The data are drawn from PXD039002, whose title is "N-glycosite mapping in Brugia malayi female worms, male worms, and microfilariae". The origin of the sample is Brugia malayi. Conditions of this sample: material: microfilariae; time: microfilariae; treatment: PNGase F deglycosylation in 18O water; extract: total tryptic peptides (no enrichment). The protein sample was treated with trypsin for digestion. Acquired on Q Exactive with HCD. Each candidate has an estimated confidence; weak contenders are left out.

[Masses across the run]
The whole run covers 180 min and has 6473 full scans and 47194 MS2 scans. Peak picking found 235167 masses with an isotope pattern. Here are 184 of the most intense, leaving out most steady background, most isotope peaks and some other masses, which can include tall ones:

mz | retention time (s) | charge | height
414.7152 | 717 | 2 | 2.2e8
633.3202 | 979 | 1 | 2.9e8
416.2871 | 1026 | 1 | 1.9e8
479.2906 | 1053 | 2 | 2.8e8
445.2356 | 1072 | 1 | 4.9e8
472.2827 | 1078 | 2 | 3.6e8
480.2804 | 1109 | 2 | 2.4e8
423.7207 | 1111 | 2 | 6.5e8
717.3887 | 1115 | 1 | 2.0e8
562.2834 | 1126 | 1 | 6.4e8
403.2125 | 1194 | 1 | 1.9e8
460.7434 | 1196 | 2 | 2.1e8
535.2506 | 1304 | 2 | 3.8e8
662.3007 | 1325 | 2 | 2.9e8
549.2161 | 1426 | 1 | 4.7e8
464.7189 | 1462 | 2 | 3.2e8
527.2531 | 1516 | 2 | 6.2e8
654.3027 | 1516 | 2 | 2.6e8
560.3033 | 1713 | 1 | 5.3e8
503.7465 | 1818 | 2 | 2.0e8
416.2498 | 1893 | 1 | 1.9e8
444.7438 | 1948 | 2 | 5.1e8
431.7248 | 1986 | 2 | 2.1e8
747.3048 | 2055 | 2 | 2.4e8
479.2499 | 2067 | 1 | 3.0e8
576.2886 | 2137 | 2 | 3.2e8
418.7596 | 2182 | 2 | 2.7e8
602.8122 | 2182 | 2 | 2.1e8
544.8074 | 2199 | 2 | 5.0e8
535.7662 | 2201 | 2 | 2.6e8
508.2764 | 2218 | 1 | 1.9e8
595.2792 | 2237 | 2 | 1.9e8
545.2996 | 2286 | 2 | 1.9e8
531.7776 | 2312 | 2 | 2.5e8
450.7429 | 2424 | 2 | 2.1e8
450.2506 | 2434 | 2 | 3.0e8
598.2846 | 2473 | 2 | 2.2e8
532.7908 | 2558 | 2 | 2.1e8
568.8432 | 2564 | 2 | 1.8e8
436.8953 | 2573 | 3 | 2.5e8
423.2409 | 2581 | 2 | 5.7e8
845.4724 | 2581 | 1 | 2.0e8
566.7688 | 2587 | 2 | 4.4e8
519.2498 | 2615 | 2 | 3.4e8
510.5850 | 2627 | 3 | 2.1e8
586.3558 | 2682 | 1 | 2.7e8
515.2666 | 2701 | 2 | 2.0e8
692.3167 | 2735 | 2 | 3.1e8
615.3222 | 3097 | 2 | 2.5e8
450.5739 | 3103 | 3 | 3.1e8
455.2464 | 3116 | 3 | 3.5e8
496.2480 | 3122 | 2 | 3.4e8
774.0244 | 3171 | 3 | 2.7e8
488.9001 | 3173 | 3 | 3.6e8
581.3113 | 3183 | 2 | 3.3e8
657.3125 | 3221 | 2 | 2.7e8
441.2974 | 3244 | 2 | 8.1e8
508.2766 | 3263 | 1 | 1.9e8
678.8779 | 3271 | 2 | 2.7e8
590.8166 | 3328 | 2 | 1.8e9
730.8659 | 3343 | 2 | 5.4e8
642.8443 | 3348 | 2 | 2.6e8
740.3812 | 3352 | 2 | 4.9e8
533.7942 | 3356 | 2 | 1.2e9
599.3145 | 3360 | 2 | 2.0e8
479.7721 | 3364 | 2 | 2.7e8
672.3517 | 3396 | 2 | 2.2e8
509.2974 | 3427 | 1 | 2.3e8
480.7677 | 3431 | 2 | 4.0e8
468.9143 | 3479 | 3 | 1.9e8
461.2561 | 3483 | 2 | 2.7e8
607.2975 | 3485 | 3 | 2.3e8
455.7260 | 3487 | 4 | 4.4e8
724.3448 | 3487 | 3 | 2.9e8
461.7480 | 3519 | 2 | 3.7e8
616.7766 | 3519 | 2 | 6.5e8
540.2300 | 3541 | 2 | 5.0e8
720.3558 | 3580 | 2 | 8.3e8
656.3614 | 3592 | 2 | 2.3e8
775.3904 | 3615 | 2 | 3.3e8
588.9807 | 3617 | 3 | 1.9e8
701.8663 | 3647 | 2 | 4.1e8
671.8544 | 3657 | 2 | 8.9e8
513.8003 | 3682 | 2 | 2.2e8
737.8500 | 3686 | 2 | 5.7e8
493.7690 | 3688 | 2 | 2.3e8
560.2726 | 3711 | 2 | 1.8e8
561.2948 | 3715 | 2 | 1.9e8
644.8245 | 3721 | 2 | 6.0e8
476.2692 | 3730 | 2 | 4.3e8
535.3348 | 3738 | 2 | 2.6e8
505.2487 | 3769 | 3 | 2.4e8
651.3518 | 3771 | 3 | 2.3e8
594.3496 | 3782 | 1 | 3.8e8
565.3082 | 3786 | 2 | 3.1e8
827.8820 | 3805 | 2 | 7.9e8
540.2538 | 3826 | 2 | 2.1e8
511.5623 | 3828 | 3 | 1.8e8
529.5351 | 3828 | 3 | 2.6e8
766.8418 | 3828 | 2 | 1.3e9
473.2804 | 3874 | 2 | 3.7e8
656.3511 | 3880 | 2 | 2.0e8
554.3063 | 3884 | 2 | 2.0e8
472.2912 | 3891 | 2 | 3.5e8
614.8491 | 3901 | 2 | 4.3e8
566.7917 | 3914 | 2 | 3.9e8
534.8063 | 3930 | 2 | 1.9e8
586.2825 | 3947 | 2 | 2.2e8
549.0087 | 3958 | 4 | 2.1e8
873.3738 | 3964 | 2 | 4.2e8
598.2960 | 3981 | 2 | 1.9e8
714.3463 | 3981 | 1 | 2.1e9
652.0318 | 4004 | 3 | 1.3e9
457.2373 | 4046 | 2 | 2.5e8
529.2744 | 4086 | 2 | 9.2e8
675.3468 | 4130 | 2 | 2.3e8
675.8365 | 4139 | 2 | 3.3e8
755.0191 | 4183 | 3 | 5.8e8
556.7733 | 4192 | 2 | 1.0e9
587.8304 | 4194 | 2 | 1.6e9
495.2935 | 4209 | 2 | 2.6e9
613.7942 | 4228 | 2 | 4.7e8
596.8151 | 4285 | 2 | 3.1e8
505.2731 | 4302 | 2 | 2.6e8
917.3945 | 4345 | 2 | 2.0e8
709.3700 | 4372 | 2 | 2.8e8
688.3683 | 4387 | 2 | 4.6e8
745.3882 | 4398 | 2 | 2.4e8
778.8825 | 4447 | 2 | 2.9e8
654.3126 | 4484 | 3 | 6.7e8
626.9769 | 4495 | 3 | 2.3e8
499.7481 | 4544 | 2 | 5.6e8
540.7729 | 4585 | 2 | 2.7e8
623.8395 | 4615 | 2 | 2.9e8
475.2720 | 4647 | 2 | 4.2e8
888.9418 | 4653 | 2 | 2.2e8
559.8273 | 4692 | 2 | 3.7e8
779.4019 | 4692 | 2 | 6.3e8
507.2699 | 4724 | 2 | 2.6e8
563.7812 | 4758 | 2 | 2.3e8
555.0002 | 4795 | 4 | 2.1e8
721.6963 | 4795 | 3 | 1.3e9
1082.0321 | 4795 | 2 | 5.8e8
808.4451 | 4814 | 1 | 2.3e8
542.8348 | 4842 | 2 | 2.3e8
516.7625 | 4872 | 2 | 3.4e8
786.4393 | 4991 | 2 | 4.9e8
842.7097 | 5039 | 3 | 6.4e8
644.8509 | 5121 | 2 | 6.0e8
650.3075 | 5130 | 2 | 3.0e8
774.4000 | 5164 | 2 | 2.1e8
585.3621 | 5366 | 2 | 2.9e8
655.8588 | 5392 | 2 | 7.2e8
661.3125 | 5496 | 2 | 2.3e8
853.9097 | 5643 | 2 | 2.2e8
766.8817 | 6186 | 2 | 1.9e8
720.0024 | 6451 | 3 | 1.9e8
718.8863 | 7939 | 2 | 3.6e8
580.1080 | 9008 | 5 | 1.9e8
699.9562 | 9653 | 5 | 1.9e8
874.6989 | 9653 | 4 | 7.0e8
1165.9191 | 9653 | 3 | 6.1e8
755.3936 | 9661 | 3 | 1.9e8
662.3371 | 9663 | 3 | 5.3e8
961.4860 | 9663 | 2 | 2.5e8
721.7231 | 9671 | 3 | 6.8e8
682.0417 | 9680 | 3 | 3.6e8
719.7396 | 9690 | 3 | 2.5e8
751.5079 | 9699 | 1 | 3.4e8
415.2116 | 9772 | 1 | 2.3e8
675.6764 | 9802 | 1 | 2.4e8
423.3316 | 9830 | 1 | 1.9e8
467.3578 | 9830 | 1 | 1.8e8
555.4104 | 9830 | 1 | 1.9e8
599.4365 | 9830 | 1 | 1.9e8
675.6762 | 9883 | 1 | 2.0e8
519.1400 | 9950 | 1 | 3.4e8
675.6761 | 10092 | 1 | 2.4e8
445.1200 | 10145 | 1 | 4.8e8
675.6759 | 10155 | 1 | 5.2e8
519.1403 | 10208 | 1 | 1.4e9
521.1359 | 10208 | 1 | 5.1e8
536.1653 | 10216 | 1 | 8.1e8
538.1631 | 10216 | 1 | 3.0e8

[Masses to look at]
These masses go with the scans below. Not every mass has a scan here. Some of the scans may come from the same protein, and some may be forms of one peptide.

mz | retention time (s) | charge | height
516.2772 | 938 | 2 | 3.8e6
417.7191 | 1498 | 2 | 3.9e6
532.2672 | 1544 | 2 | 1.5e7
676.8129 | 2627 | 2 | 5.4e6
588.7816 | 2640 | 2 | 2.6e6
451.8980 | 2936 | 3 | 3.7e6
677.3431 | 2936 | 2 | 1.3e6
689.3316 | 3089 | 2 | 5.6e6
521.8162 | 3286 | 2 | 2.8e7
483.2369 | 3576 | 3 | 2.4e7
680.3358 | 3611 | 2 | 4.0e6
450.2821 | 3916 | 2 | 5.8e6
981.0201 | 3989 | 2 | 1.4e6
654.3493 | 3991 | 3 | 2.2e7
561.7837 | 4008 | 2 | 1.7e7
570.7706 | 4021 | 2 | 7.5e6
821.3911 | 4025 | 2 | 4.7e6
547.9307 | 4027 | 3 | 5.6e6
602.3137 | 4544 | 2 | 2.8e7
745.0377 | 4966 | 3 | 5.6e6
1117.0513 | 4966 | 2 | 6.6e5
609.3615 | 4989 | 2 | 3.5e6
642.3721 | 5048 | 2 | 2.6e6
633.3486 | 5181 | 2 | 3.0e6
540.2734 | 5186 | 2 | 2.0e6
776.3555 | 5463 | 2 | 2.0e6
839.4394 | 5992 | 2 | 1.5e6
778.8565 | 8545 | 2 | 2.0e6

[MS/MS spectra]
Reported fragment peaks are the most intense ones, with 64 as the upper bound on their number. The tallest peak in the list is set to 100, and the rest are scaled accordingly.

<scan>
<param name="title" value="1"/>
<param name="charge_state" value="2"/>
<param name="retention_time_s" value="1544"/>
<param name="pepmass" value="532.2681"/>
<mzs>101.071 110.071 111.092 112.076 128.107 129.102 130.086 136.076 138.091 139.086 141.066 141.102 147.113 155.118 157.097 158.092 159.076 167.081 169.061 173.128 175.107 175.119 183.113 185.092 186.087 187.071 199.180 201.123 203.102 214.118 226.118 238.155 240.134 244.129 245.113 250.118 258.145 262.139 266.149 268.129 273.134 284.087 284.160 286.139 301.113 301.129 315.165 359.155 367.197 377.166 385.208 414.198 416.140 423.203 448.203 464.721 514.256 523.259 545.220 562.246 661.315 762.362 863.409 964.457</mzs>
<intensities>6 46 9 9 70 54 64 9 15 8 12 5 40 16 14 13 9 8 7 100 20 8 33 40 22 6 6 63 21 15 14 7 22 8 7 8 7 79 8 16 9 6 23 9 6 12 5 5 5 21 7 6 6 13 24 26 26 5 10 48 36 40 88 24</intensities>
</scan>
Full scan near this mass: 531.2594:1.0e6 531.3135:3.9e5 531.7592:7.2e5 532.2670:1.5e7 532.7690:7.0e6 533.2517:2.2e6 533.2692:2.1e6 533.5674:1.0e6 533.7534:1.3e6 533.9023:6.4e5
Sequence: VTTTVNADDK
Estimated confidence: 99%
Source protein: Bm6087 (Bm6087, A0A0H5S2U1)
Explained peaks: 129.102 is y1-18; 130.086 is y1-17; 147.113 is y1; 158.092 is int. NA-28; 159.076 is int. AD-28; 173.128 is a2; 175.107 is int. TT-28; 183.113 is b2-18; 185.092 is int. TT-18; 186.087 is int. NA; 187.071 is int. AD; 201.123 is b2; 203.102 is int. TT; 214.118 is int. VN; 244.129 is y2-18; 245.113 is y2-17; 262.139 is y2; 284.160 is b3-18; 301.113 is int. NAD; 315.165 is int. TVN; 359.155 is y3-18; 377.166 is y3; 385.208 is b4-18; 416.140 is int. NADD; 423.203 is y8-18^2; 448.203 is y4; 523.259 is precursor-18^2; 545.220 is y5-17; 562.246 is y5; 661.315 is y6; 762.362 is y7; 863.409 is y8; 964.457 is y9

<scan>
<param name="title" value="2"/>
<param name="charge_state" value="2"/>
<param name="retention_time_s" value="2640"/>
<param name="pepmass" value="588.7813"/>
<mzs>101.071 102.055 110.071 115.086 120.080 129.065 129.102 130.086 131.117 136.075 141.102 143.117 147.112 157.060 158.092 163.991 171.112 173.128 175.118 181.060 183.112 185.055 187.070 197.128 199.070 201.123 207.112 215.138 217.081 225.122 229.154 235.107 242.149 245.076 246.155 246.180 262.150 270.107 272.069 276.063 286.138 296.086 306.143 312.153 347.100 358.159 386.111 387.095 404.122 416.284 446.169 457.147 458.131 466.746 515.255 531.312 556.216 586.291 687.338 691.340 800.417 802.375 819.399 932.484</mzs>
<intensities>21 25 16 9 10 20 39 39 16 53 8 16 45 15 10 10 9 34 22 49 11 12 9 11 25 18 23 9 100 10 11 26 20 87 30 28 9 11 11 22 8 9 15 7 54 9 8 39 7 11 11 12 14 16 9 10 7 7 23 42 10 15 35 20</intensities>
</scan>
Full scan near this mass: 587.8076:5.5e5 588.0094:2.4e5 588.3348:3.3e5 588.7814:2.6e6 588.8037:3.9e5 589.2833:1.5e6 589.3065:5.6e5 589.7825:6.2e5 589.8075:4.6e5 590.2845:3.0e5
Sequence: DELQC(+57.02)DAVVK
Estimated confidence: 99%
Source protein: BMA-RPN-6.1 (bma-rpn-6.1, A0A0J9Y1C9)
Explained peaks: 101.071 is imm(Q); 102.055 is imm(E); 129.102 is y1-18; 130.086 is y1-17; 147.112 is y1; 217.081 is a2; 229.154 is y2-17; 245.076 is b2; 246.180 is y2; 286.138 is int. DAV; 347.100 is int. C(+57.02)DA; 358.159 is b3; 404.122 is int. QC(+57.02)D; 416.284 is y4; 446.169 is int. C(+57.02)DAV; 466.746 is y8^2; 531.312 is y5; 691.340 is y6; 802.375 is y7-17; 819.399 is y7; 932.484 is y8

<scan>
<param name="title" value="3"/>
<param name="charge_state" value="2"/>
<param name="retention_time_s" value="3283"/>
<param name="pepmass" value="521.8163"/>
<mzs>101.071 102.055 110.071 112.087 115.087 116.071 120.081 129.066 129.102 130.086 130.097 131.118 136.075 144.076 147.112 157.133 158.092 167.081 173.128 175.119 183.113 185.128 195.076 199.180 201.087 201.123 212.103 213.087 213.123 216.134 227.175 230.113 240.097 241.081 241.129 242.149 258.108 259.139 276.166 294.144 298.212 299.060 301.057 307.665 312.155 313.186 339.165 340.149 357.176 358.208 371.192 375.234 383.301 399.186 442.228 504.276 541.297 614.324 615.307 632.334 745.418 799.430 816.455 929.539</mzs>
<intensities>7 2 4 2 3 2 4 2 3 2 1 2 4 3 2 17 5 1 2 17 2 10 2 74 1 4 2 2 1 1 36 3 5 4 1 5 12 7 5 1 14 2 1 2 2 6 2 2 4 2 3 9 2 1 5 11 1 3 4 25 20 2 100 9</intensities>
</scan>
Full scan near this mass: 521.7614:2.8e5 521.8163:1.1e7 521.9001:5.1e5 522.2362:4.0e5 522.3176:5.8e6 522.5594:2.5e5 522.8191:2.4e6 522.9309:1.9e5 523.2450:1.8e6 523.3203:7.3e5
Sequence: IIAIQEVTR
Estimated confidence: 99%
Source protein: Bm6087 (Bm6087, A0A0H5S2U1)
Explained peaks: 101.071 is imm(Q); 102.055 is imm(E); 112.087 is imm(R-17); 157.133 is int. IA-28; 158.092 is y1-17; 173.128 is int. VT-28; 175.119 is y1; 183.113 is int. VT-18; 185.128 is int. IA; 199.180 is a2; 201.123 is int. VT; 227.175 is b2; 230.113 is int. QE-28; 240.097 is int. QE-18; 242.149 is int. IQ; 258.108 is int. QE; 259.139 is y2-17; 276.166 is y2; 298.212 is b3; 307.665 is y5-18^2; 313.186 is int. AIQ; 339.165 is int. QEV-18; 357.176 is int. QEV; 358.208 is y3-17; 371.192 is int. IQE; 375.234 is y3; 442.228 is int. AIQE; 504.276 is y4; 614.324 is y5-18; 615.307 is y5-17; 632.334 is y5; 745.418 is y6; 799.430 is y7-17; 816.455 is y7; 929.539 is y8

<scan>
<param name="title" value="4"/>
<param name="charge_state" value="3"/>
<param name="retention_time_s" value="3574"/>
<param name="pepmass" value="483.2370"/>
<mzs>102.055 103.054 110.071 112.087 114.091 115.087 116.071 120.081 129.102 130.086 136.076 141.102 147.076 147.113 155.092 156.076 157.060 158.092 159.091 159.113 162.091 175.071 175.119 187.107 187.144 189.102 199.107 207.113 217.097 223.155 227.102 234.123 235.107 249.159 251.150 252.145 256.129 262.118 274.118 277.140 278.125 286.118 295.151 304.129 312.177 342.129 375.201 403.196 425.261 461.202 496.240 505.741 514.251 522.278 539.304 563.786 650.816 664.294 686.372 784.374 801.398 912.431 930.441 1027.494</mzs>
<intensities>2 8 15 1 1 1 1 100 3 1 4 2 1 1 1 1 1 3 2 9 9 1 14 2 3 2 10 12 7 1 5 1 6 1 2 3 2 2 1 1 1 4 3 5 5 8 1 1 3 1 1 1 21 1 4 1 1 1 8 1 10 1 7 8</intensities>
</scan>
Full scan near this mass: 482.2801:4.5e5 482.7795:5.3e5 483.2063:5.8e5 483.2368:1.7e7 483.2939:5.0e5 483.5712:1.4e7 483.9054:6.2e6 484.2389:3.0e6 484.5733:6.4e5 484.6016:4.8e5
Sequence: FSSVPEDFNLHR
Estimated confidence: 99%
Source protein: 2-oxoglutarate dehydrogenase, mitochondrial (bma-ogdh-1, A0A0H5S5J7)
Explained peaks: 102.055 is imm(E); 110.071 is imm(H); 112.087 is imm(R-17); 120.081 is imm(F); 147.076 is int. SS-28; 157.060 is int. SS-18; 158.092 is y1-17; 159.113 is int. SV-28; 175.071 is int. SS; 175.119 is y1; 187.107 is int. SV; 199.107 is int. PE-28; 207.113 is a2; 217.097 is b2-18; 223.155 is int. LH-28; 227.102 is int. PE; 234.123 is int. FN-28; 235.107 is b2; 251.150 is int. LH; 262.118 is int. FN; 295.151 is y2-17; 304.129 is b3-18; 312.177 is y2; 342.129 is int. PED; 375.201 is int. FNL; 403.196 is b4-18; 425.261 is y3; 505.741 is y8-17^2; 514.251 is y8^2; 522.278 is y4-17; 539.304 is y4; 563.786 is y9^2; 650.816 is y11^2; 686.372 is y5; 784.374 is y6-17; 801.398 is y6; 912.431 is y7-18; 930.441 is y7; 1027.494 is y8

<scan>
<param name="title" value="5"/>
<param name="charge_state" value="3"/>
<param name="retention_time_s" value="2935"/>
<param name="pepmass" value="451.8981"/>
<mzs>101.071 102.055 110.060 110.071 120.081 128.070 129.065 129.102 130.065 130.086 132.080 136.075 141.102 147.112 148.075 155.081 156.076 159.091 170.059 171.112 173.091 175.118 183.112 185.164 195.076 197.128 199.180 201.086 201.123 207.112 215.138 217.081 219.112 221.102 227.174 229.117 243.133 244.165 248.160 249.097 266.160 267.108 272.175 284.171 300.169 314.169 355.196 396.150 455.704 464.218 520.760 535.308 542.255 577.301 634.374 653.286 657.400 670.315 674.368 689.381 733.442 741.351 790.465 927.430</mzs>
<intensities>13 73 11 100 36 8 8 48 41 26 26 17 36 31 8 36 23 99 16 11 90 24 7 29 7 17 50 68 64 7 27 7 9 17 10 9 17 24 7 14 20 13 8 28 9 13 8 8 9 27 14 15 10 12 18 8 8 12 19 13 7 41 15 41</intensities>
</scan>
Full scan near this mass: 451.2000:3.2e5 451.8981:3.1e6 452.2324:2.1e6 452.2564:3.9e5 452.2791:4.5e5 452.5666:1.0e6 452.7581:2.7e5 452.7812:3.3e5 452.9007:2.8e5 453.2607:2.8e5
Sequence: AELIWAQEEHK
Estimated confidence: 99%
Source protein: 2-oxoglutarate dehydrogenase, mitochondrial (bma-ogdh-1, A0A0H5S5J7)
Explained peaks: 101.071 is imm(Q); 102.055 is imm(E); 110.071 is imm(H); 129.102 is y1-18; 130.086 is y1-17; 147.112 is y1; 159.091 is imm(W); 173.091 is a2; 199.180 is int. LI-28; 201.086 is b2; 207.112 is y3^2; 215.138 is int. EL-28; 227.174 is int. LI; 243.133 is int. EL; 249.097 is int. EH-18; 266.160 is y2-18; 267.108 is int. EH; 272.175 is int. IW-28; 284.171 is y2; 300.169 is int. IW; 314.169 is b3; 396.150 is int. EEH; 455.704 is y7-17^2; 464.218 is y7^2; 520.760 is y8^2; 542.255 is y4; 577.301 is y9^2; 653.286 is y5-17; 670.315 is y5; 741.351 is y6; 927.430 is y7

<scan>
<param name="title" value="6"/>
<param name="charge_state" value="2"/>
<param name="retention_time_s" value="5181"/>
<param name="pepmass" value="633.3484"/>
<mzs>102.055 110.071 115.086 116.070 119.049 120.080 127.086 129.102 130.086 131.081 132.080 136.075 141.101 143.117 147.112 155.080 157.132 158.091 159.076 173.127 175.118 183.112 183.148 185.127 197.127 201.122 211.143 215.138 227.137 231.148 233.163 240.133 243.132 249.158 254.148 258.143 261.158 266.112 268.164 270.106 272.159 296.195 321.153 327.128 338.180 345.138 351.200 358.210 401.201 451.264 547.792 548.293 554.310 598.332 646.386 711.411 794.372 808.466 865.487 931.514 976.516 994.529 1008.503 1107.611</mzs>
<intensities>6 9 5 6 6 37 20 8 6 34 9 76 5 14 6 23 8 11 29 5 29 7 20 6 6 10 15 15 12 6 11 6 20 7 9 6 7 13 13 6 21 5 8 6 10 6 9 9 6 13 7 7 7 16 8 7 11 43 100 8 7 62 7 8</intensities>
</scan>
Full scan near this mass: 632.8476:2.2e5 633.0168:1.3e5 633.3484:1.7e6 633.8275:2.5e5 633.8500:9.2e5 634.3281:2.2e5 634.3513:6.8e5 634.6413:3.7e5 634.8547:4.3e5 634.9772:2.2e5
Sequence: SAIEGPLFLYR
Estimated confidence: 99%
Source protein: BMA-DCAP-1 (Bma-dcap-1, A0A0K0JPX4)
Explained peaks: 102.055 is imm(E); 120.080 is imm(F); 127.086 is int. GP-28; 131.081 is a2; 136.075 is imm(Y); 155.080 is int. GP; 157.132 is int. AI-28; 158.091 is y1-17; 159.076 is b2; 175.118 is y1; 183.148 is int. PL-28; 185.127 is int. AI; 211.143 is int. PL; 215.138 is int. IE-28; 233.163 is int. LF-28; 243.132 is int. IE; 254.148 is b3-18; 261.158 is int. LF; 268.164 is int. GPL; 272.159 is b3; 321.153 is y2-17; 338.180 is y2; 358.210 is int. PLF; 401.201 is b4; 451.264 is y3; 554.310 is y9^2; 598.332 is y4; 711.411 is y5; 808.466 is y6; 865.487 is y7; 976.516 is y8-18; 994.529 is y8; 1107.611 is y9

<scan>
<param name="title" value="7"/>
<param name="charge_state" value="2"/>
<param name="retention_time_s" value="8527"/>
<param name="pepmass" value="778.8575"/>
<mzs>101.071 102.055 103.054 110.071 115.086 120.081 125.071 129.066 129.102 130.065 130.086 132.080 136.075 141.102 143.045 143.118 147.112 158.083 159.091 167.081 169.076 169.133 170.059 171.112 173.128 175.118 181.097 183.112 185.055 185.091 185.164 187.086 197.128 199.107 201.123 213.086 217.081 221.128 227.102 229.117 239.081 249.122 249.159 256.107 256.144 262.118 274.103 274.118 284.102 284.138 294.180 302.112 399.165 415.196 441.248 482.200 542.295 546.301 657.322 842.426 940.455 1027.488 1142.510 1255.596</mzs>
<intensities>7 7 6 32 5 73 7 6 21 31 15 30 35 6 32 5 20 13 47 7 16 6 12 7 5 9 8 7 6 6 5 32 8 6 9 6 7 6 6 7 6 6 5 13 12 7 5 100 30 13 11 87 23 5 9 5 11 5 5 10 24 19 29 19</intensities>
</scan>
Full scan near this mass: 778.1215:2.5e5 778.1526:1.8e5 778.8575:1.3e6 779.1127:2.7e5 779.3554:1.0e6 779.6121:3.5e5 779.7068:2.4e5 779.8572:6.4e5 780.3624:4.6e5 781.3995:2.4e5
Sequence: DWIDSPWDTFFK
Estimated confidence: 99%
Source protein: 2-oxoglutarate dehydrogenase, mitochondrial (bma-ogdh-1, A0A0H5S5J7)
Explained peaks: 120.081 is imm(F); 129.102 is y1-18; 130.086 is y1-17; 147.112 is y1; 159.091 is imm(W); 167.081 is int. SP-18; 185.091 is int. SP; 201.123 is int. ID-28; 217.081 is int. DT; 221.128 is int. TF-28; 229.117 is int. ID; 249.122 is int. TF; 256.144 is int. PW-28; 274.118 is a2; 284.102 is b2-18; 284.138 is int. PW; 294.180 is y2; 302.112 is b2; 399.165 is int. PWD; 415.196 is b3; 441.248 is y3; 542.295 is y4; 657.322 is y5; 940.455 is y7; 1027.488 is y8; 1142.510 is y9; 1255.596 is y10

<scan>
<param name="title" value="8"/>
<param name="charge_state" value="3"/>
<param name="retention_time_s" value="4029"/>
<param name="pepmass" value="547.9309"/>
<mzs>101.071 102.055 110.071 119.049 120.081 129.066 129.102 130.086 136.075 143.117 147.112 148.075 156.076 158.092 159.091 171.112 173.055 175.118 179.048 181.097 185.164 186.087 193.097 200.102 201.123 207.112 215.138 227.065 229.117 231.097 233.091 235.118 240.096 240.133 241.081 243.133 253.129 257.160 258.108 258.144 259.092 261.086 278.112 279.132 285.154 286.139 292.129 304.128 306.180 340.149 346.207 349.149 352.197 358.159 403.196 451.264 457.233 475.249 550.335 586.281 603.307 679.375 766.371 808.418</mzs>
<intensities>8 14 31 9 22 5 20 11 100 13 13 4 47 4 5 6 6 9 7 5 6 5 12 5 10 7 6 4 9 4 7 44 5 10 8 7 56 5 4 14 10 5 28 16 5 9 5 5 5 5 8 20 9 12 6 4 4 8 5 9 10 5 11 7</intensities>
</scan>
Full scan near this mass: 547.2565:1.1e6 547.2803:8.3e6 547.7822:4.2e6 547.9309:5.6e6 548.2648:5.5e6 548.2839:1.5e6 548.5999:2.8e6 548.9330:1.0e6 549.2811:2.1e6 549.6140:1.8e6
Sequence: YNAVLEDAYQEAQK
Estimated confidence: 99%
Source protein: 2-oxoglutarate dehydrogenase, mitochondrial (bma-ogdh-1, A0A0H5S5J7)
Explained peaks: 101.071 is imm(Q); 102.055 is imm(E); 129.102 is y1-18; 130.086 is y1-17; 136.075 is imm(Y); 147.112 is y1; 257.160 is y2-18; 258.144 is y2-17; 261.086 is b2-17; 278.112 is b2; 285.154 is int. NAV; 340.149 is int. LED-18; 346.207 is y3; 349.149 is b3; 358.159 is int. LED; 475.249 is y4; 586.281 is y5-17; 603.307 is y5; 766.371 is y6

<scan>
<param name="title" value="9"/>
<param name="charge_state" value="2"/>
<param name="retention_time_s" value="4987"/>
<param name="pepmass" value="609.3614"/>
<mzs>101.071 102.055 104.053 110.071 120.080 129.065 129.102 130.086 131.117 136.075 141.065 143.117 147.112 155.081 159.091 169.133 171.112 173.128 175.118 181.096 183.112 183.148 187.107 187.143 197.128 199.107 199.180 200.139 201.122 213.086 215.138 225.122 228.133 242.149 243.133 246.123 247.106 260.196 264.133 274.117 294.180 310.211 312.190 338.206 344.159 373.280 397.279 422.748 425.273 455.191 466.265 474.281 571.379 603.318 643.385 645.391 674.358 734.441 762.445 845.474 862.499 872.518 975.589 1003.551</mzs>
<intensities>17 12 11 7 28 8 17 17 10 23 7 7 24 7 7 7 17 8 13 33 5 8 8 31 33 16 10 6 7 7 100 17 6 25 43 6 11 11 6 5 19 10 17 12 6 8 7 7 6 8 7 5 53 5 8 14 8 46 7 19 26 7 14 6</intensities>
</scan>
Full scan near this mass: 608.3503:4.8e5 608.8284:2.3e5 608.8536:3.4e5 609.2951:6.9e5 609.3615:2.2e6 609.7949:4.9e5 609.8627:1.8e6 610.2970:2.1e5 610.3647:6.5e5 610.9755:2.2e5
Sequence: ELIQYPTLLK
Estimated confidence: 99%
Source protein: Beta-lactamase family protein (Bma-lact-5, A0A4E9FBD5)
Explained peaks: 101.071 is imm(Q); 102.055 is a1; 129.102 is y1-18; 130.086 is y1-17; 136.075 is imm(Y); 147.112 is y1; 171.112 is int. PT-28; 181.096 is int. PT-18; 199.107 is int. PT; 215.138 is a2; 225.122 is b2-18; 242.149 is int. IQ; 243.133 is b2; 260.196 is y2; 294.180 is int. PTL-18; 312.190 is int. PTL; 338.206 is b3-18; 373.280 is y3; 422.748 is y7-18^2; 425.273 is int. PTLL; 466.265 is b4-18; 571.379 is y5; 734.441 is y6; 845.474 is y7-17; 862.499 is y7; 975.589 is y8

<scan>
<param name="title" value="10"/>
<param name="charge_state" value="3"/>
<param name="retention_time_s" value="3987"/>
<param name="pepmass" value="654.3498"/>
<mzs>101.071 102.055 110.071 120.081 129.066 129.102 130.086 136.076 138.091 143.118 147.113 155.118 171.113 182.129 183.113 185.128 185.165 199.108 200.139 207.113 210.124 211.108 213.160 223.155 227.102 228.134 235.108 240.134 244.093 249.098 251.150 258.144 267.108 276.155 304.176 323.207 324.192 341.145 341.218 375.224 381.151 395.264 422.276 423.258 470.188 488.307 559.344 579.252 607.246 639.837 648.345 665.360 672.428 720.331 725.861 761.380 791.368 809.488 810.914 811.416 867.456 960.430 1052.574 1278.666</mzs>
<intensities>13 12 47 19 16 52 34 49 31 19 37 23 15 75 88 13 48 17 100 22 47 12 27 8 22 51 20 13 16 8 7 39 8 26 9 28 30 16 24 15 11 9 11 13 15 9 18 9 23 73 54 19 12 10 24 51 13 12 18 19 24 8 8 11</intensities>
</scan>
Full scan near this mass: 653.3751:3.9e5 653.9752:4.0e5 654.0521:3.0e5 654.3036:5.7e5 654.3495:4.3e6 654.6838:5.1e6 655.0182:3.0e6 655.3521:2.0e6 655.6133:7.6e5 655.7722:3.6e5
Sequence: QVLVAGDPENEHIALVEK
Estimated confidence: 99%
Source protein: Bm6087 (Bm6087, A0A0H5S2U1)
Explained peaks: 101.071 is a1; 102.055 is imm(E); 110.071 is imm(H); 129.066 is int. AG; 129.102 is y1-18; 130.086 is y1-17; 143.118 is int. VA-28; 147.113 is y1; 171.113 is int. VA; 185.128 is int. IA; 185.165 is int. VL-28; 199.108 is int. PE-28; 200.139 is a2; 210.124 is b2-18; 211.108 is b2-17; 213.160 is int. VL; 223.155 is int. HI-28; 227.102 is int. PE; 228.134 is b2; 244.093 is int. EN; 249.098 is int. EH-18; 251.150 is int. HI; 258.144 is y2-18; 267.108 is int. EH; 276.155 is y2; 323.207 is b3-18; 324.192 is b3-17; 341.145 is int. PEN; 341.218 is b3; 375.224 is y3; 381.151 is int. NEH; 422.276 is b4-18; 423.258 is b4-17; 470.188 is int. PENE; 488.307 is y4; 559.344 is y5; 607.246 is int. PENEH; 639.837 is y11^2; 648.345 is precursor-18^3; 665.360 is b7-18; 672.428 is y6; 720.331 is int. PENEHI; 725.861 is y13^2; 761.380 is y14^2; 809.488 is y7; 810.914 is y15^2; 811.416 is y15^2+i; 867.456 is y16^2; 1052.574 is y9; 1278.666 is y11

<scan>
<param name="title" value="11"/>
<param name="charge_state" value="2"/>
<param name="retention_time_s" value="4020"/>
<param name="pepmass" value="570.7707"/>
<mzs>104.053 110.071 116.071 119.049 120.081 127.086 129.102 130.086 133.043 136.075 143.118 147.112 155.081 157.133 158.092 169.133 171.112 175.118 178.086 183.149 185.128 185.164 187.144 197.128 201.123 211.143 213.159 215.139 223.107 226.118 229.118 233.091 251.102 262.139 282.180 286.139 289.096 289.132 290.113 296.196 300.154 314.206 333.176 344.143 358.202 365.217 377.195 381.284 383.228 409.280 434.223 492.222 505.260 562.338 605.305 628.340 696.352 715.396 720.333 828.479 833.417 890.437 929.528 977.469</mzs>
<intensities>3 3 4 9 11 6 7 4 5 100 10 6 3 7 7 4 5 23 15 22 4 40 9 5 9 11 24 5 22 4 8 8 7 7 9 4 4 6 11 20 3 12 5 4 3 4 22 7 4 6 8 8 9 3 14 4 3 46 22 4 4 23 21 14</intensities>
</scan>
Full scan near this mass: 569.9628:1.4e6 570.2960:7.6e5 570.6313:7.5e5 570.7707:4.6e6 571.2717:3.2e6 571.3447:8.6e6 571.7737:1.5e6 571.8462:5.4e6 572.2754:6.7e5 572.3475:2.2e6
Sequence: YSGLDLDAMR
Estimated confidence: 99%
Source protein: BMA-RPN-6.1 (bma-rpn-6.1, A0A0J9Y1C9)
Explained peaks: 104.053 is imm(M); 136.075 is imm(Y); 143.118 is int. GL-28; 158.092 is y1-17; 171.112 is int. GL; 175.118 is y1; 201.123 is int. LD-28; 223.107 is a2; 229.118 is int. LD; 233.091 is b2-18; 251.102 is b2; 286.139 is int. GLD; 289.132 is y2-17; 290.113 is b3-18; 300.154 is int. LDA; 344.143 is int. DLD; 377.195 is y3; 492.222 is y4; 605.305 is y5; 720.333 is y6; 833.417 is y7; 890.437 is y8; 977.469 is y9
Another precursor seems to contribute: VLTIPIATADK (2+, m/z 571.35): 147.112 is y1; 213.159 is b2; 262.139 is y2; 314.206 is b3; 333.176 is y3; 434.223 is y4; 505.260 is y5; 715.396 is y7; 828.479 is y8; 929.528 is y9

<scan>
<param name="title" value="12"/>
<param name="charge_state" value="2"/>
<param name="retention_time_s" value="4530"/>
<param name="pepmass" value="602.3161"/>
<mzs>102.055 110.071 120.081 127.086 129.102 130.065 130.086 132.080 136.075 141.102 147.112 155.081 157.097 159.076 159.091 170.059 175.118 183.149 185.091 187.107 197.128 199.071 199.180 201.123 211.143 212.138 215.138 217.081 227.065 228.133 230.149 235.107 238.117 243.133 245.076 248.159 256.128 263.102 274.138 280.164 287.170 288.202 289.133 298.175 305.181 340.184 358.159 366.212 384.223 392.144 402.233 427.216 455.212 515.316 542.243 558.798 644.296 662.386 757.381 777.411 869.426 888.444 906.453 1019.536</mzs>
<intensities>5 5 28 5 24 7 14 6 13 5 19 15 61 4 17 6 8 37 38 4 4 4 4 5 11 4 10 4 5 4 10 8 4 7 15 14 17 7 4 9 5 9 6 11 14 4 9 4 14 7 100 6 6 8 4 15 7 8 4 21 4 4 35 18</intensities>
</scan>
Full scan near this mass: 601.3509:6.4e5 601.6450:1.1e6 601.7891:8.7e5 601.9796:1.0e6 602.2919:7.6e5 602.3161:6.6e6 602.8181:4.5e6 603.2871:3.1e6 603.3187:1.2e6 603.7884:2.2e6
Sequence: SPIEDFLPGTK
Estimated confidence: 99%
Source protein: 2-oxoglutarate dehydrogenase, mitochondrial (bma-ogdh-1, A0A0H5S5J7)
Explained peaks: 102.055 is imm(E); 120.081 is imm(F); 127.086 is int. PG-28; 129.102 is y1-18; 130.086 is y1-17; 147.112 is y1; 155.081 is int. PG; 157.097 is a2; 159.076 is int. GT; 183.149 is int. PI-28; 185.091 is b2; 211.143 is int. PI; 215.138 is int. IE-28; 217.081 is int. ED-28; 227.065 is int. ED-18; 230.149 is y2-18; 235.107 is int. DF-28; 238.117 is int. PGT-18; 243.133 is int. IE; 245.076 is int. ED; 248.159 is y2; 256.128 is int. PGT; 263.102 is int. DF; 280.164 is b3-18; 287.170 is y3-18; 298.175 is b3; 305.181 is y3; 340.184 is int. PIE; 358.159 is int. IED; 384.223 is y4-18; 392.144 is int. EDF; 402.233 is y4; 427.216 is b4; 455.212 is int. PIED; 515.316 is y5; 542.243 is b5; 558.798 is y10^2; 662.386 is y6; 777.411 is y7; 888.444 is y8-18; 906.453 is y8; 1019.536 is y9

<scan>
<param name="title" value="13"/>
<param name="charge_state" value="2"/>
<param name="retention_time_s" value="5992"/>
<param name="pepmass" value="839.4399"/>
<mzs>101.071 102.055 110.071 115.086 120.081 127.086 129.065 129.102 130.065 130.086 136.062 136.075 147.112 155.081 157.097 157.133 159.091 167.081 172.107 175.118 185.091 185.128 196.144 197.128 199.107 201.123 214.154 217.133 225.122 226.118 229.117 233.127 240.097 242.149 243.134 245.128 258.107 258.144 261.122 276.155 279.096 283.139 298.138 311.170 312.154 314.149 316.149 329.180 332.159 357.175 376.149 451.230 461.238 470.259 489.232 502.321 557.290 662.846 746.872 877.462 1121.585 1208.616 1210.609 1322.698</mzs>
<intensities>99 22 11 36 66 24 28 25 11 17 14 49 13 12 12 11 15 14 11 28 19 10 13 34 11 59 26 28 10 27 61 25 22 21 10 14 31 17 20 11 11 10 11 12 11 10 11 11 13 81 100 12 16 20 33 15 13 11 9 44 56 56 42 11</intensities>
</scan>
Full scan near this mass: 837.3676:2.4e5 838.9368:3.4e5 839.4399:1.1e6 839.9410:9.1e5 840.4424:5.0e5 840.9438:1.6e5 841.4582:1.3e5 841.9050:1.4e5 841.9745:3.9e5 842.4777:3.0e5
Sequence: VEQISPFPYDLIEK
Estimated confidence: 99%
Source protein: 2-oxoglutarate dehydrogenase, mitochondrial (bma-ogdh-1, A0A0H5S5J7)
Explained peaks: 101.071 is imm(Q); 102.055 is imm(E); 120.081 is imm(F); 129.102 is y1-18; 130.086 is y1-17; 136.075 is imm(Y); 147.112 is y1; 201.123 is a2; 229.117 is b2; 258.144 is y2-18; 276.155 is y2; 314.149 is int. SPF-18; 329.180 is a3; 332.159 is int. SPF; 357.175 is b3; 376.149 is int. PYD; 470.259 is b4; 489.232 is int. PYDL; 502.321 is y4; 557.290 is b5; 877.462 is y7; 1121.585 is y9; 1208.616 is y10

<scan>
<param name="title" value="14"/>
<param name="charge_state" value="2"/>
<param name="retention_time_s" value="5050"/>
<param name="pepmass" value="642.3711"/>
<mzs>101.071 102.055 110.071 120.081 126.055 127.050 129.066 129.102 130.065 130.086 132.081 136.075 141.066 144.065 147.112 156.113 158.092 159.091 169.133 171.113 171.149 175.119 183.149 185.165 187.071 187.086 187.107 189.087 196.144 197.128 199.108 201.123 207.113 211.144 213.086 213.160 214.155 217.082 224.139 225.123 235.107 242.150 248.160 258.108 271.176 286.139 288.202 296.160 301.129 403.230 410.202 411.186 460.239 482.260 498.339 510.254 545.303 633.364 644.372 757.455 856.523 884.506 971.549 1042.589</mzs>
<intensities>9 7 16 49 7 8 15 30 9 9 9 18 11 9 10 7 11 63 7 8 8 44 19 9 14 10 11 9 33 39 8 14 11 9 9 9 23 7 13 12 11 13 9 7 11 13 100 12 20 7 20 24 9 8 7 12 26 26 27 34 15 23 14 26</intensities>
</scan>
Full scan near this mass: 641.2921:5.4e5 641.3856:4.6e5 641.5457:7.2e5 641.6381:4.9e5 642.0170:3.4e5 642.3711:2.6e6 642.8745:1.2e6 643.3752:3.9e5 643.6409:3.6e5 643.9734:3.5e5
Sequence: QLADVLVAADIR
Estimated confidence: 99%
Source protein: Bm6087 (Bm6087, A0A0H5S2U1)
Explained peaks: 101.071 is a1; 158.092 is y1-17; 171.113 is int. VA; 175.119 is y1; 185.165 is int. VL-28; 187.071 is int. AD; 213.160 is int. VL; 214.155 is a2; 224.139 is b2-18; 225.123 is b2-17; 242.150 is b2; 258.108 is int. AAD; 271.176 is y2-17; 286.139 is int. ADV; 288.202 is y2; 296.160 is b3-17; 403.230 is y3; 410.202 is b4-18; 411.186 is b4-17; 510.254 is b5-17; 545.303 is y5; 633.364 is precursor-18^2; 644.372 is y6; 757.455 is y7; 856.523 is y8; 971.549 is y9; 1042.589 is y10

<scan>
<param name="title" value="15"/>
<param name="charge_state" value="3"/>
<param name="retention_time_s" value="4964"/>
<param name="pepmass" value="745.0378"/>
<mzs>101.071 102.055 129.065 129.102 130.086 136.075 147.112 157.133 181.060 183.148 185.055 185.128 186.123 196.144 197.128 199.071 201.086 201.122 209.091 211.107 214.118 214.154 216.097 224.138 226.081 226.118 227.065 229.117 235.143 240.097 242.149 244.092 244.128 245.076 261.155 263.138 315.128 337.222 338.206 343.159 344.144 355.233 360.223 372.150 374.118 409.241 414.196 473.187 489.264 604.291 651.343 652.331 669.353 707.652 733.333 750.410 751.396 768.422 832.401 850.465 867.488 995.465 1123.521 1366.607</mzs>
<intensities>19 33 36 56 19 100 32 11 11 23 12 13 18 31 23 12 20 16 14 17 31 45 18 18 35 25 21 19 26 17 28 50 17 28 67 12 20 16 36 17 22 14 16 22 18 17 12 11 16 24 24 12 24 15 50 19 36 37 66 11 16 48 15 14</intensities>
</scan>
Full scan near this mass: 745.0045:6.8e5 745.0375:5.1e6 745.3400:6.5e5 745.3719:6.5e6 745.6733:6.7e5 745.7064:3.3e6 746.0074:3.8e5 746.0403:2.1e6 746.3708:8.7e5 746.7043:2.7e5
Sequence: QILAENVVNEQYVEDEVNK
Estimated confidence: 99%
Source protein: 2-oxoglutarate dehydrogenase, mitochondrial (bma-ogdh-1, A0A0H5S5J7)
Explained peaks: 101.071 is a1; 102.055 is imm(E); 129.102 is y1-18; 130.086 is y1-17; 136.075 is imm(Y); 147.112 is y1; 157.133 is int. LA-28; 185.128 is int. LA; 186.123 is int. NV-28; 201.086 is int. AE; 201.122 is int. VE-28; 211.107 is int. VE-18; 214.118 is int. NV; 214.154 is a2; 216.097 is int. EN-28; 224.138 is b2-18; 226.081 is int. EN-18; 227.065 is int. ED-18; 229.117 is int. VE; 235.143 is int. YV-28; 242.149 is b2; 244.092 is int. EN; 244.128 is y2-17; 245.076 is int. ED; 261.155 is y2; 263.138 is int. YV; 315.128 is int. AEN; 337.222 is b3-18; 338.206 is b3-17; 343.159 is int. ENV; 344.144 is int. VED; 355.233 is b3; 360.223 is y3; 372.150 is int. NEQ; 374.118 is int. EDE; 409.241 is b4-17; 414.196 is int. AENV; 473.187 is int. VEDE; 489.264 is y4; 604.291 is y5; 651.343 is b6-18; 652.331 is b6-17; 669.353 is b6; 733.333 is y6; 750.410 is b7-18; 751.396 is b7-17; 768.422 is b7; 832.401 is y7; 850.465 is b8-17; 867.488 is b8; 995.465 is y8; 1123.521 is y9; 1366.607 is y11

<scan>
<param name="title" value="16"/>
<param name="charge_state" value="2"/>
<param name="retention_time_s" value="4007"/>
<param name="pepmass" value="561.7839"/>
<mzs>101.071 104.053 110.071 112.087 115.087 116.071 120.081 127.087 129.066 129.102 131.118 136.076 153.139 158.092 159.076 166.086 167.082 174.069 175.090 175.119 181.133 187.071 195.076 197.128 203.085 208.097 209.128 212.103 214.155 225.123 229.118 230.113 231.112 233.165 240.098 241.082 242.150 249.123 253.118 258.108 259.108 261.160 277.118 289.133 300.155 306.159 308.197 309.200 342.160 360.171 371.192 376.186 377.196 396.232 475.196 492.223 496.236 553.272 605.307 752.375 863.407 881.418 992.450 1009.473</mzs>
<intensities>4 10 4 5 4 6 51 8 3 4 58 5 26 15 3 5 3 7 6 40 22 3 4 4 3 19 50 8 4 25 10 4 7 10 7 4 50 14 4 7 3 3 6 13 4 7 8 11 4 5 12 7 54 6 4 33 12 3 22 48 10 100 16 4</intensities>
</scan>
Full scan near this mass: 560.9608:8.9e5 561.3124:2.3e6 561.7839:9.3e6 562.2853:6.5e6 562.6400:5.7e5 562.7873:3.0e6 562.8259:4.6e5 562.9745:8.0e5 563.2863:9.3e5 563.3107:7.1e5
Sequence: LQEFIDAMR
Estimated confidence: 99%
Source protein: Bm6087 (Bm6087, A0A0H5S2U1)
Explained peaks: 101.071 is imm(Q); 104.053 is imm(M); 112.087 is imm(R-17); 120.081 is imm(F); 158.092 is y1-17; 159.076 is int. DA-28; 175.090 is int. AM-28; 175.119 is y1; 187.071 is int. DA; 203.085 is int. AM; 214.155 is a2; 225.123 is b2-17; 229.118 is int. ID; 230.113 is int. QE-28; 233.165 is int. FI-28; 240.098 is int. QE-18; 242.150 is b2; 249.123 is int. EF-28; 258.108 is int. QE; 259.108 is int. EF-18; 261.160 is int. FI; 277.118 is int. EF; 289.133 is y2-17; 300.155 is int. IDA; 306.159 is y2; 360.171 is y3-17; 371.192 is b3; 376.186 is int. FID; 377.196 is y3; 475.196 is y4-17; 492.223 is y4; 496.236 is y8-18^2; 553.272 is precursor-17^2; 605.307 is y5; 752.375 is y6; 863.407 is y7-18; 881.418 is y7; 992.450 is y8-17; 1009.473 is y8

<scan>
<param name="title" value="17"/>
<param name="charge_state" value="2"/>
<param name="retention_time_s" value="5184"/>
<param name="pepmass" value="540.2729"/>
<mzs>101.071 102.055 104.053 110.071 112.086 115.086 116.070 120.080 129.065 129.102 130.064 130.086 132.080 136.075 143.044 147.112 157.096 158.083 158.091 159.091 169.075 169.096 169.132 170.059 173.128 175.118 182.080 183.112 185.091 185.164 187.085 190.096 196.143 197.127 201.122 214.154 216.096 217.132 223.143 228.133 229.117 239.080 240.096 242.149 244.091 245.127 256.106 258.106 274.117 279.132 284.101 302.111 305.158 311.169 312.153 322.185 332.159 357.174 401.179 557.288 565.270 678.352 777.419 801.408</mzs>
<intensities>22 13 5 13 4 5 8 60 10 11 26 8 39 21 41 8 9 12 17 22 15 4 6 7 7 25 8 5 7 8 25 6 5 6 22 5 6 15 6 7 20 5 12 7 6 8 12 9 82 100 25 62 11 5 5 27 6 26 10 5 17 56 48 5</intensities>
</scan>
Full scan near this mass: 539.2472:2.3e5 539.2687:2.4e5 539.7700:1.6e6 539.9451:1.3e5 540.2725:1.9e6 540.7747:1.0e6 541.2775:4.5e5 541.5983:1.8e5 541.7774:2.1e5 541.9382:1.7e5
Against scan 13, this peptide measures about 598.33 Da lighter. The peaks in common include scan 13's b2, b3 and b5. Shifted by that mass: scan 13's y7 to 279.132 (y2 here).
Sequence: VEQISPFPY
Estimated confidence: 85%
Source protein: 2-oxoglutarate dehydrogenase, mitochondrial (bma-ogdh-1, A0A0H5S5J7)
Explained peaks: 101.071 is imm(Q); 102.055 is imm(E); 120.080 is imm(F); 136.075 is imm(Y); 182.080 is y1; 201.122 is a2; 229.117 is b2; 279.132 is y2; 332.159 is int. SPF; 357.174 is b3; 557.288 is b5; 801.408 is b7
Another precursor seems to contribute: DWVLNEFR (2+, m/z 539.77): 175.118 is y1; 302.111 is b2; 322.185 is y2; 401.179 is b3; 565.270 is y4; 678.352 is y5; 777.419 is y6

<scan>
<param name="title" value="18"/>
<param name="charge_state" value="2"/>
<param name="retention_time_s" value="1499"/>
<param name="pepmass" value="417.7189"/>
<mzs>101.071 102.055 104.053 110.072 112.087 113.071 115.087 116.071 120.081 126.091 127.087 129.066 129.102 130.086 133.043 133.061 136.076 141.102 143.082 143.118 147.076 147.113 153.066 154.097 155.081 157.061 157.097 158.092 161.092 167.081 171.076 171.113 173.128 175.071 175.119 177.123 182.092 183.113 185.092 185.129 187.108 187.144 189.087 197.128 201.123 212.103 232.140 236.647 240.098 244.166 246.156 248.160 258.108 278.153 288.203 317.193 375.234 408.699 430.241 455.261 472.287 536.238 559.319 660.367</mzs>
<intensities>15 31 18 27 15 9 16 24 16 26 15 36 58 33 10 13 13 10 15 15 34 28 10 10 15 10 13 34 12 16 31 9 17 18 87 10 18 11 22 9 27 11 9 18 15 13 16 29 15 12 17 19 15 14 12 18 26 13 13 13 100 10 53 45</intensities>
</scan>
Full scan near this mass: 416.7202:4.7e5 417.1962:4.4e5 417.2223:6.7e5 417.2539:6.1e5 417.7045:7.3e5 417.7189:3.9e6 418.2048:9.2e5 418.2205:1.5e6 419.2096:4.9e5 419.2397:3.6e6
Sequence: SSTSPSLR
Estimated confidence: 99%
Source protein: Coatomer subunit epsilon (Bma-cope-1, A0A0H5SFL8)
Explained peaks: 112.087 is imm(R-17); 147.076 is a2; 157.061 is b2-18; 158.092 is y1-17; 175.071 is b2; 175.119 is y1; 236.647 is y4^2; 258.108 is b3-18; 288.203 is y2; 375.234 is y3; 455.261 is y4-17; 472.287 is y4; 559.319 is y5; 660.367 is y6

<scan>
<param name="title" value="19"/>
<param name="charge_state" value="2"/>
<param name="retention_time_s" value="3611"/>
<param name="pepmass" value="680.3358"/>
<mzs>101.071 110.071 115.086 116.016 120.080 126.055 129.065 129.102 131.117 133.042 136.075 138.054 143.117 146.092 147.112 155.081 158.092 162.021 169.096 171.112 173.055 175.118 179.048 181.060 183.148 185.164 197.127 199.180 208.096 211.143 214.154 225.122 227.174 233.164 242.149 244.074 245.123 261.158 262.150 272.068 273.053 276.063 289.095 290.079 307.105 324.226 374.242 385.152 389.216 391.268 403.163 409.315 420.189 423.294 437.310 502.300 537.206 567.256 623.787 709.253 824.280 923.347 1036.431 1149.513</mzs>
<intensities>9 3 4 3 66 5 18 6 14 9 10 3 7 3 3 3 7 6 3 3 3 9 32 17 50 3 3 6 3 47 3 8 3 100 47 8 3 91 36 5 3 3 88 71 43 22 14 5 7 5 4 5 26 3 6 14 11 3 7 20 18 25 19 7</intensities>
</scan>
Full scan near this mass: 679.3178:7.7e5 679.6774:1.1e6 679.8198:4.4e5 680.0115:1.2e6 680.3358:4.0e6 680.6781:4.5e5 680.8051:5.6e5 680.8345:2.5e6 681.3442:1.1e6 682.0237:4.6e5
Sequence: LPIIVDGDC(+57.02)DSR
Estimated confidence: 99%
Source protein: Beta-lactamase family protein (Bma-lact-5, A0A4E9FBD5)
Explained peaks: 133.042 is imm(C(cam)); 158.092 is y1-17; 175.118 is y1; 183.148 is a2; 211.143 is b2; 245.123 is y2-17; 262.150 is y2; 324.226 is b3; 409.315 is a4; 423.294 is int. PIIV; 437.310 is b4; 537.206 is y4; 623.787 is y11^2; 709.253 is y6; 824.280 is y7; 923.347 is y8; 1036.431 is y9; 1149.513 is y10

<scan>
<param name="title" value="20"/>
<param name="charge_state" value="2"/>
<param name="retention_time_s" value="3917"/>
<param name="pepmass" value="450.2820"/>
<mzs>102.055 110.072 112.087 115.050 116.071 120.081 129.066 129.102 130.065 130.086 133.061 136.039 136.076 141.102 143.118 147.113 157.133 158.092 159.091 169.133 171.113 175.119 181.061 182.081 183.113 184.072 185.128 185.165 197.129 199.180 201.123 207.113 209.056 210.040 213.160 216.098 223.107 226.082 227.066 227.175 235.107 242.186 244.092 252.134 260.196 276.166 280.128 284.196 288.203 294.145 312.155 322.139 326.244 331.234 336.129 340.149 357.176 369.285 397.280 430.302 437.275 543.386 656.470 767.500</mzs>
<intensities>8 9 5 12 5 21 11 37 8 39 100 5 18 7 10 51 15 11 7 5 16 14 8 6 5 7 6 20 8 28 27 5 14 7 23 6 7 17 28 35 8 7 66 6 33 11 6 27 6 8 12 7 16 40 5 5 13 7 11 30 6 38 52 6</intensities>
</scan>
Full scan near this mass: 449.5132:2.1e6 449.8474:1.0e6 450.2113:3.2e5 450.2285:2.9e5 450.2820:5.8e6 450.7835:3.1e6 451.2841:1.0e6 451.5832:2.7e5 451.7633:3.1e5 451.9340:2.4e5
Sequence: DQLLVALK
Estimated confidence: 95%
Other possibilities: DQIIVALK (confidence 5%)
Source protein: BMA-DCAP-1 (Bma-dcap-1, A0A0K0JPX4)
Explained peaks (first sequence): 129.102 is y1-18; 130.086 is y1-17; 147.113 is y1; 216.098 is a2; 226.082 is b2-18; 227.066 is b2-17; 242.186 is y2-18; 244.092 is b2; 260.196 is y2; 284.196 is int. LVA; 326.244 is int. LLV; 331.234 is y3; 340.149 is b3-17; 357.176 is b3; 397.280 is int. LLVA; 430.302 is y4; 543.386 is y5; 656.470 is y6; 767.500 is y7-17

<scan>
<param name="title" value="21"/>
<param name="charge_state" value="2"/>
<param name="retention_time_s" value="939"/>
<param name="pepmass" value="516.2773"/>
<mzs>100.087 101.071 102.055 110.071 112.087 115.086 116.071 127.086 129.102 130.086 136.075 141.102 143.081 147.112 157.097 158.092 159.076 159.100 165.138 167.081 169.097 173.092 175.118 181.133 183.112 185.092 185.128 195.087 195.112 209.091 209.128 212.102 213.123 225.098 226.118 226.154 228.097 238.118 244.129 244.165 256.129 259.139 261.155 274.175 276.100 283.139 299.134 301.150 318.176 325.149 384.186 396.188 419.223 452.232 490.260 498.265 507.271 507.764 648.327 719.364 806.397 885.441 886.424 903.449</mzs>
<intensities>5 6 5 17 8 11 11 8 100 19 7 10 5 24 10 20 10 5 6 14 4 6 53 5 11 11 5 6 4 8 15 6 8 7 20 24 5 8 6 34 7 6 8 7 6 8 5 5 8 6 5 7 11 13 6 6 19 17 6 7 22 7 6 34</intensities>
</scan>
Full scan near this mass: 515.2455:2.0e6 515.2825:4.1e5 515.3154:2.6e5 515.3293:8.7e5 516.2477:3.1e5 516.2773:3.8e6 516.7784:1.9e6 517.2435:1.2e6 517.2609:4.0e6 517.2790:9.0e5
Sequence: KPSASAATGNK
Estimated confidence: 99%
Source protein: 2-oxoglutarate dehydrogenase, mitochondrial (bma-ogdh-1, A0A0H5S5J7)
Explained peaks: 129.102 is y1-18; 130.086 is y1-17; 147.112 is y1; 209.128 is b2-17; 226.154 is b2; 238.118 is int. PSA-18; 244.129 is y2-17; 256.129 is int. PSA; 261.155 is y2; 301.150 is y3-17; 318.176 is y3; 419.223 is y4; 452.232 is y10^2; 490.260 is y5; 507.271 is precursor-18^2; 507.764 is precursor-17^2; 648.327 is y7; 719.364 is y8; 806.397 is y9; 885.441 is b10; 886.424 is y10-17; 903.449 is y10

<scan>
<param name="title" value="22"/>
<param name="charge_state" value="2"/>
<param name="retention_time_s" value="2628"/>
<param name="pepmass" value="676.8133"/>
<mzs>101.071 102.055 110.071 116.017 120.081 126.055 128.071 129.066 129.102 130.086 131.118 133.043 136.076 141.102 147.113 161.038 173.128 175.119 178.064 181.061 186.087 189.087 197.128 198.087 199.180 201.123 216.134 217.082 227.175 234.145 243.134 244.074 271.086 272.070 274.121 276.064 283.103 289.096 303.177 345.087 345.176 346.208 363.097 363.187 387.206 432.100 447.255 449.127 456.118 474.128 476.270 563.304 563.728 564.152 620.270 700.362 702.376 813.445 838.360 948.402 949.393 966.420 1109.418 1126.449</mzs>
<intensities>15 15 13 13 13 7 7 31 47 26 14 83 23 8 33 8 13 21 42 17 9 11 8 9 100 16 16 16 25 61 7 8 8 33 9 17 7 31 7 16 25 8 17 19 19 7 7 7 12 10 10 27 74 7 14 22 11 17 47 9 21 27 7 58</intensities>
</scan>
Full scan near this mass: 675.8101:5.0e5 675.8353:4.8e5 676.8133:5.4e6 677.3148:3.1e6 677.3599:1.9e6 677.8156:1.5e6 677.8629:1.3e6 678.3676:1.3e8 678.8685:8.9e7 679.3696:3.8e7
Sequence: LLC(+57.02)QC(+57.02)DSLESK
Estimated confidence: 99%
Source protein: Coatomer subunit epsilon (Bma-cope-1, A0A0H5SFL8)
Explained peaks: 101.071 is imm(Q); 102.055 is imm(E); 129.102 is y1-18; 130.086 is y1-17; 133.043 is imm(C(cam)); 147.113 is y1; 173.128 is int. SL-28; 189.087 is int. ES-28; 199.180 is a2; 201.123 is int. SL; 216.134 is y2-18; 217.082 is int. ES; 227.175 is b2; 234.145 is y2; 243.134 is int. LE; 274.121 is int. LC(+57.02); 276.064 is int. C(+57.02)D; 289.096 is int. C(+57.02)Q; 345.087 is int. C(+57.02)DS-18; 345.176 is y3-18; 363.097 is int. C(+57.02)DS; 363.187 is y3; 387.206 is b3; 449.127 is int. C(+57.02)QC(+57.02); 476.270 is y4; 563.304 is y5; 563.728 is y9^2; 564.152 is int. C(+57.02)QC(+57.02)D; 620.270 is y10^2; 838.360 is y7; 948.402 is y8-18; 949.393 is y8-17; 966.420 is y8; 1109.418 is y9-17; 1126.449 is y9

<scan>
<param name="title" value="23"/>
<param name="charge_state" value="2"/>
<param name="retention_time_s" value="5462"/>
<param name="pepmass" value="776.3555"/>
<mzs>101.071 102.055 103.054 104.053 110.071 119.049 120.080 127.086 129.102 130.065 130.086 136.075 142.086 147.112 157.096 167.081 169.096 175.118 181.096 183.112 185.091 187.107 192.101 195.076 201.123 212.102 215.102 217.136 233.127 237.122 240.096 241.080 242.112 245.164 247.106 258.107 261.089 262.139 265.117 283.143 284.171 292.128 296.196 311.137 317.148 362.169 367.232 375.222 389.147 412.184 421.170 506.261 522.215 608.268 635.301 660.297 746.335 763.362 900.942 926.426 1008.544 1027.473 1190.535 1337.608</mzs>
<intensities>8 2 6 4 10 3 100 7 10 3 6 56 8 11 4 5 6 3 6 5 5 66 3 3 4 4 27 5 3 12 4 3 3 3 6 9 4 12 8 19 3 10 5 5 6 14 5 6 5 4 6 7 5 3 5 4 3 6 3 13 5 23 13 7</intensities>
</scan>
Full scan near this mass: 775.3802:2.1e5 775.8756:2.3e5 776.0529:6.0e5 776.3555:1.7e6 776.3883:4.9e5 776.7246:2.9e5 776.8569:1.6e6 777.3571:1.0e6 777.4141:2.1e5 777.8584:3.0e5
Sequence: DVFYTYQEMIDK
Estimated confidence: 99%
Source protein: Coatomer subunit epsilon (Bma-cope-1, A0A0H5SFL8)
Explained peaks: 101.071 is imm(Q); 102.055 is imm(E); 104.053 is imm(M); 120.080 is imm(F); 129.102 is y1-18; 130.086 is y1-17; 136.075 is imm(Y); 147.112 is y1; 187.107 is a2; 215.102 is b2; 237.122 is int. YT-28; 240.096 is int. QE-18; 247.106 is int. YT-18; 258.107 is int. QE; 261.089 is int. EM; 262.139 is y2; 265.117 is int. YT; 283.143 is int. FY-28; 292.128 is int. YQ; 311.137 is int. FY; 362.169 is b3; 375.222 is y3; 389.147 is int. QEM; 412.184 is int. FYT; 421.170 is int. YQE; 506.261 is y4; 522.215 is int. TYQE; 608.268 is b5-18; 635.301 is y5; 660.297 is y10-18^2; 746.335 is y6-17; 763.362 is y6; 926.426 is y7; 1027.473 is y8; 1190.535 is y9; 1337.608 is y10

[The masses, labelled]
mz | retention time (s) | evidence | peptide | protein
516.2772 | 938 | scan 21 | KPSASAATGNK | bma-ogdh-1
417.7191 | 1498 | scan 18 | SSTSPSLR | Bma-cope-1
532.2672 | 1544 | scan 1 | VTTTVNADDK | Bm6087 (A0A0H5S2U1)
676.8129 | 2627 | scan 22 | LLC(+57.02)QC(+57.02)DSLESK | Bma-cope-1
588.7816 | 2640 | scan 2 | DELQC(+57.02)DAVVK | bma-rpn-6.1
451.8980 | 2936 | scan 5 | AELIWAQEEHK | bma-ogdh-1
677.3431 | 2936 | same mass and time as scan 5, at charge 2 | AELIWAQEEHK | bma-ogdh-1
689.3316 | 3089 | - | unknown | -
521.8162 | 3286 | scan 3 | IIAIQEVTR | Bm6087 (A0A0H5S2U1)
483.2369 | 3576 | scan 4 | FSSVPEDFNLHR | bma-ogdh-1
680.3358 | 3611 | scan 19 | LPIIVDGDC(+57.02)DSR | Bma-lact-5
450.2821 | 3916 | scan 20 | DQLLVALK | Bma-dcap-1
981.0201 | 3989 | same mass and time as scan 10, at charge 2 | QVLVAGDPENEHIALVEK | Bm6087 (A0A0H5S2U1)
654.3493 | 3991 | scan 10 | QVLVAGDPENEHIALVEK | Bm6087 (A0A0H5S2U1)
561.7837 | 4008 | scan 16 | LQEFIDAMR | Bm6087 (A0A0H5S2U1)
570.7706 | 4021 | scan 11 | YSGLDLDAMR | bma-rpn-6.1
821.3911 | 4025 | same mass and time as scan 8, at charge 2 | YNAVLEDAYQEAQK | bma-ogdh-1
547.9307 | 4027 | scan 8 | YNAVLEDAYQEAQK | bma-ogdh-1
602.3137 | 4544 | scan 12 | SPIEDFLPGTK | bma-ogdh-1
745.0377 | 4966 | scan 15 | QILAENVVNEQYVEDEVNK | bma-ogdh-1
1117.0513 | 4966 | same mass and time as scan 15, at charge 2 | QILAENVVNEQYVEDEVNK | bma-ogdh-1
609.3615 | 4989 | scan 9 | ELIQYPTLLK | Bma-lact-5
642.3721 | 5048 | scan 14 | QLADVLVAADIR | Bm6087 (A0A0H5S2U1)
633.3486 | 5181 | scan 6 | SAIEGPLFLYR | Bma-dcap-1
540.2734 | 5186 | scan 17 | VEQISPFPY | bma-ogdh-1
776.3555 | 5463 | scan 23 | DVFYTYQEMIDK | Bma-cope-1
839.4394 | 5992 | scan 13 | VEQISPFPYDLIEK | bma-ogdh-1
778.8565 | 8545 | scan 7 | DWIDSPWDTFFK | bma-ogdh-1

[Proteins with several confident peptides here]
- Scans 1, 3, 10, 14 and 16: 5 peptides of Bm6087 (Bm6087, A0A0H5S2U1). These scans cover residues 64-82, 100-111, 360-368 and 377-394 of its 426 residues.
- Scans 2 and 11: 2 peptides of BMA-RPN-6.1 (bma-rpn-6.1, A0A0J9Y1C9). These scans cover residues 297-306 and 329-338 of its 440 residues.
- Scans 4, 5, 7, 8, 12, 13, 15, 17 and 21: 9 peptides of 2-oxoglutarate dehydrogenase, mitochondrial (bma-ogdh-1, A0A0H5S5J7). These scans cover residues 546-578, 586-597, 621-632, 871-881, 931-944, 952-962 and 991-1001 of its 1029 residues.
- Scans 6 and 20: 2 peptides of BMA-DCAP-1 (Bma-dcap-1, A0A0K0JPX4). These scans cover residues 60-70 and 304-311 of its 339 residues.
- Scans 9 and 19: 2 peptides of Beta-lactamase family protein (Bma-lact-5, A0A4E9FBD5). These scans cover residues 4-15 and 227-236 of its 453 residues.
- Scans 18, 22 and 23: 3 peptides of Coatomer subunit epsilon (Bma-cope-1, A0A0H5SFL8). These scans cover residues 68-75, 133-143 and 194-205 of its 300 residues.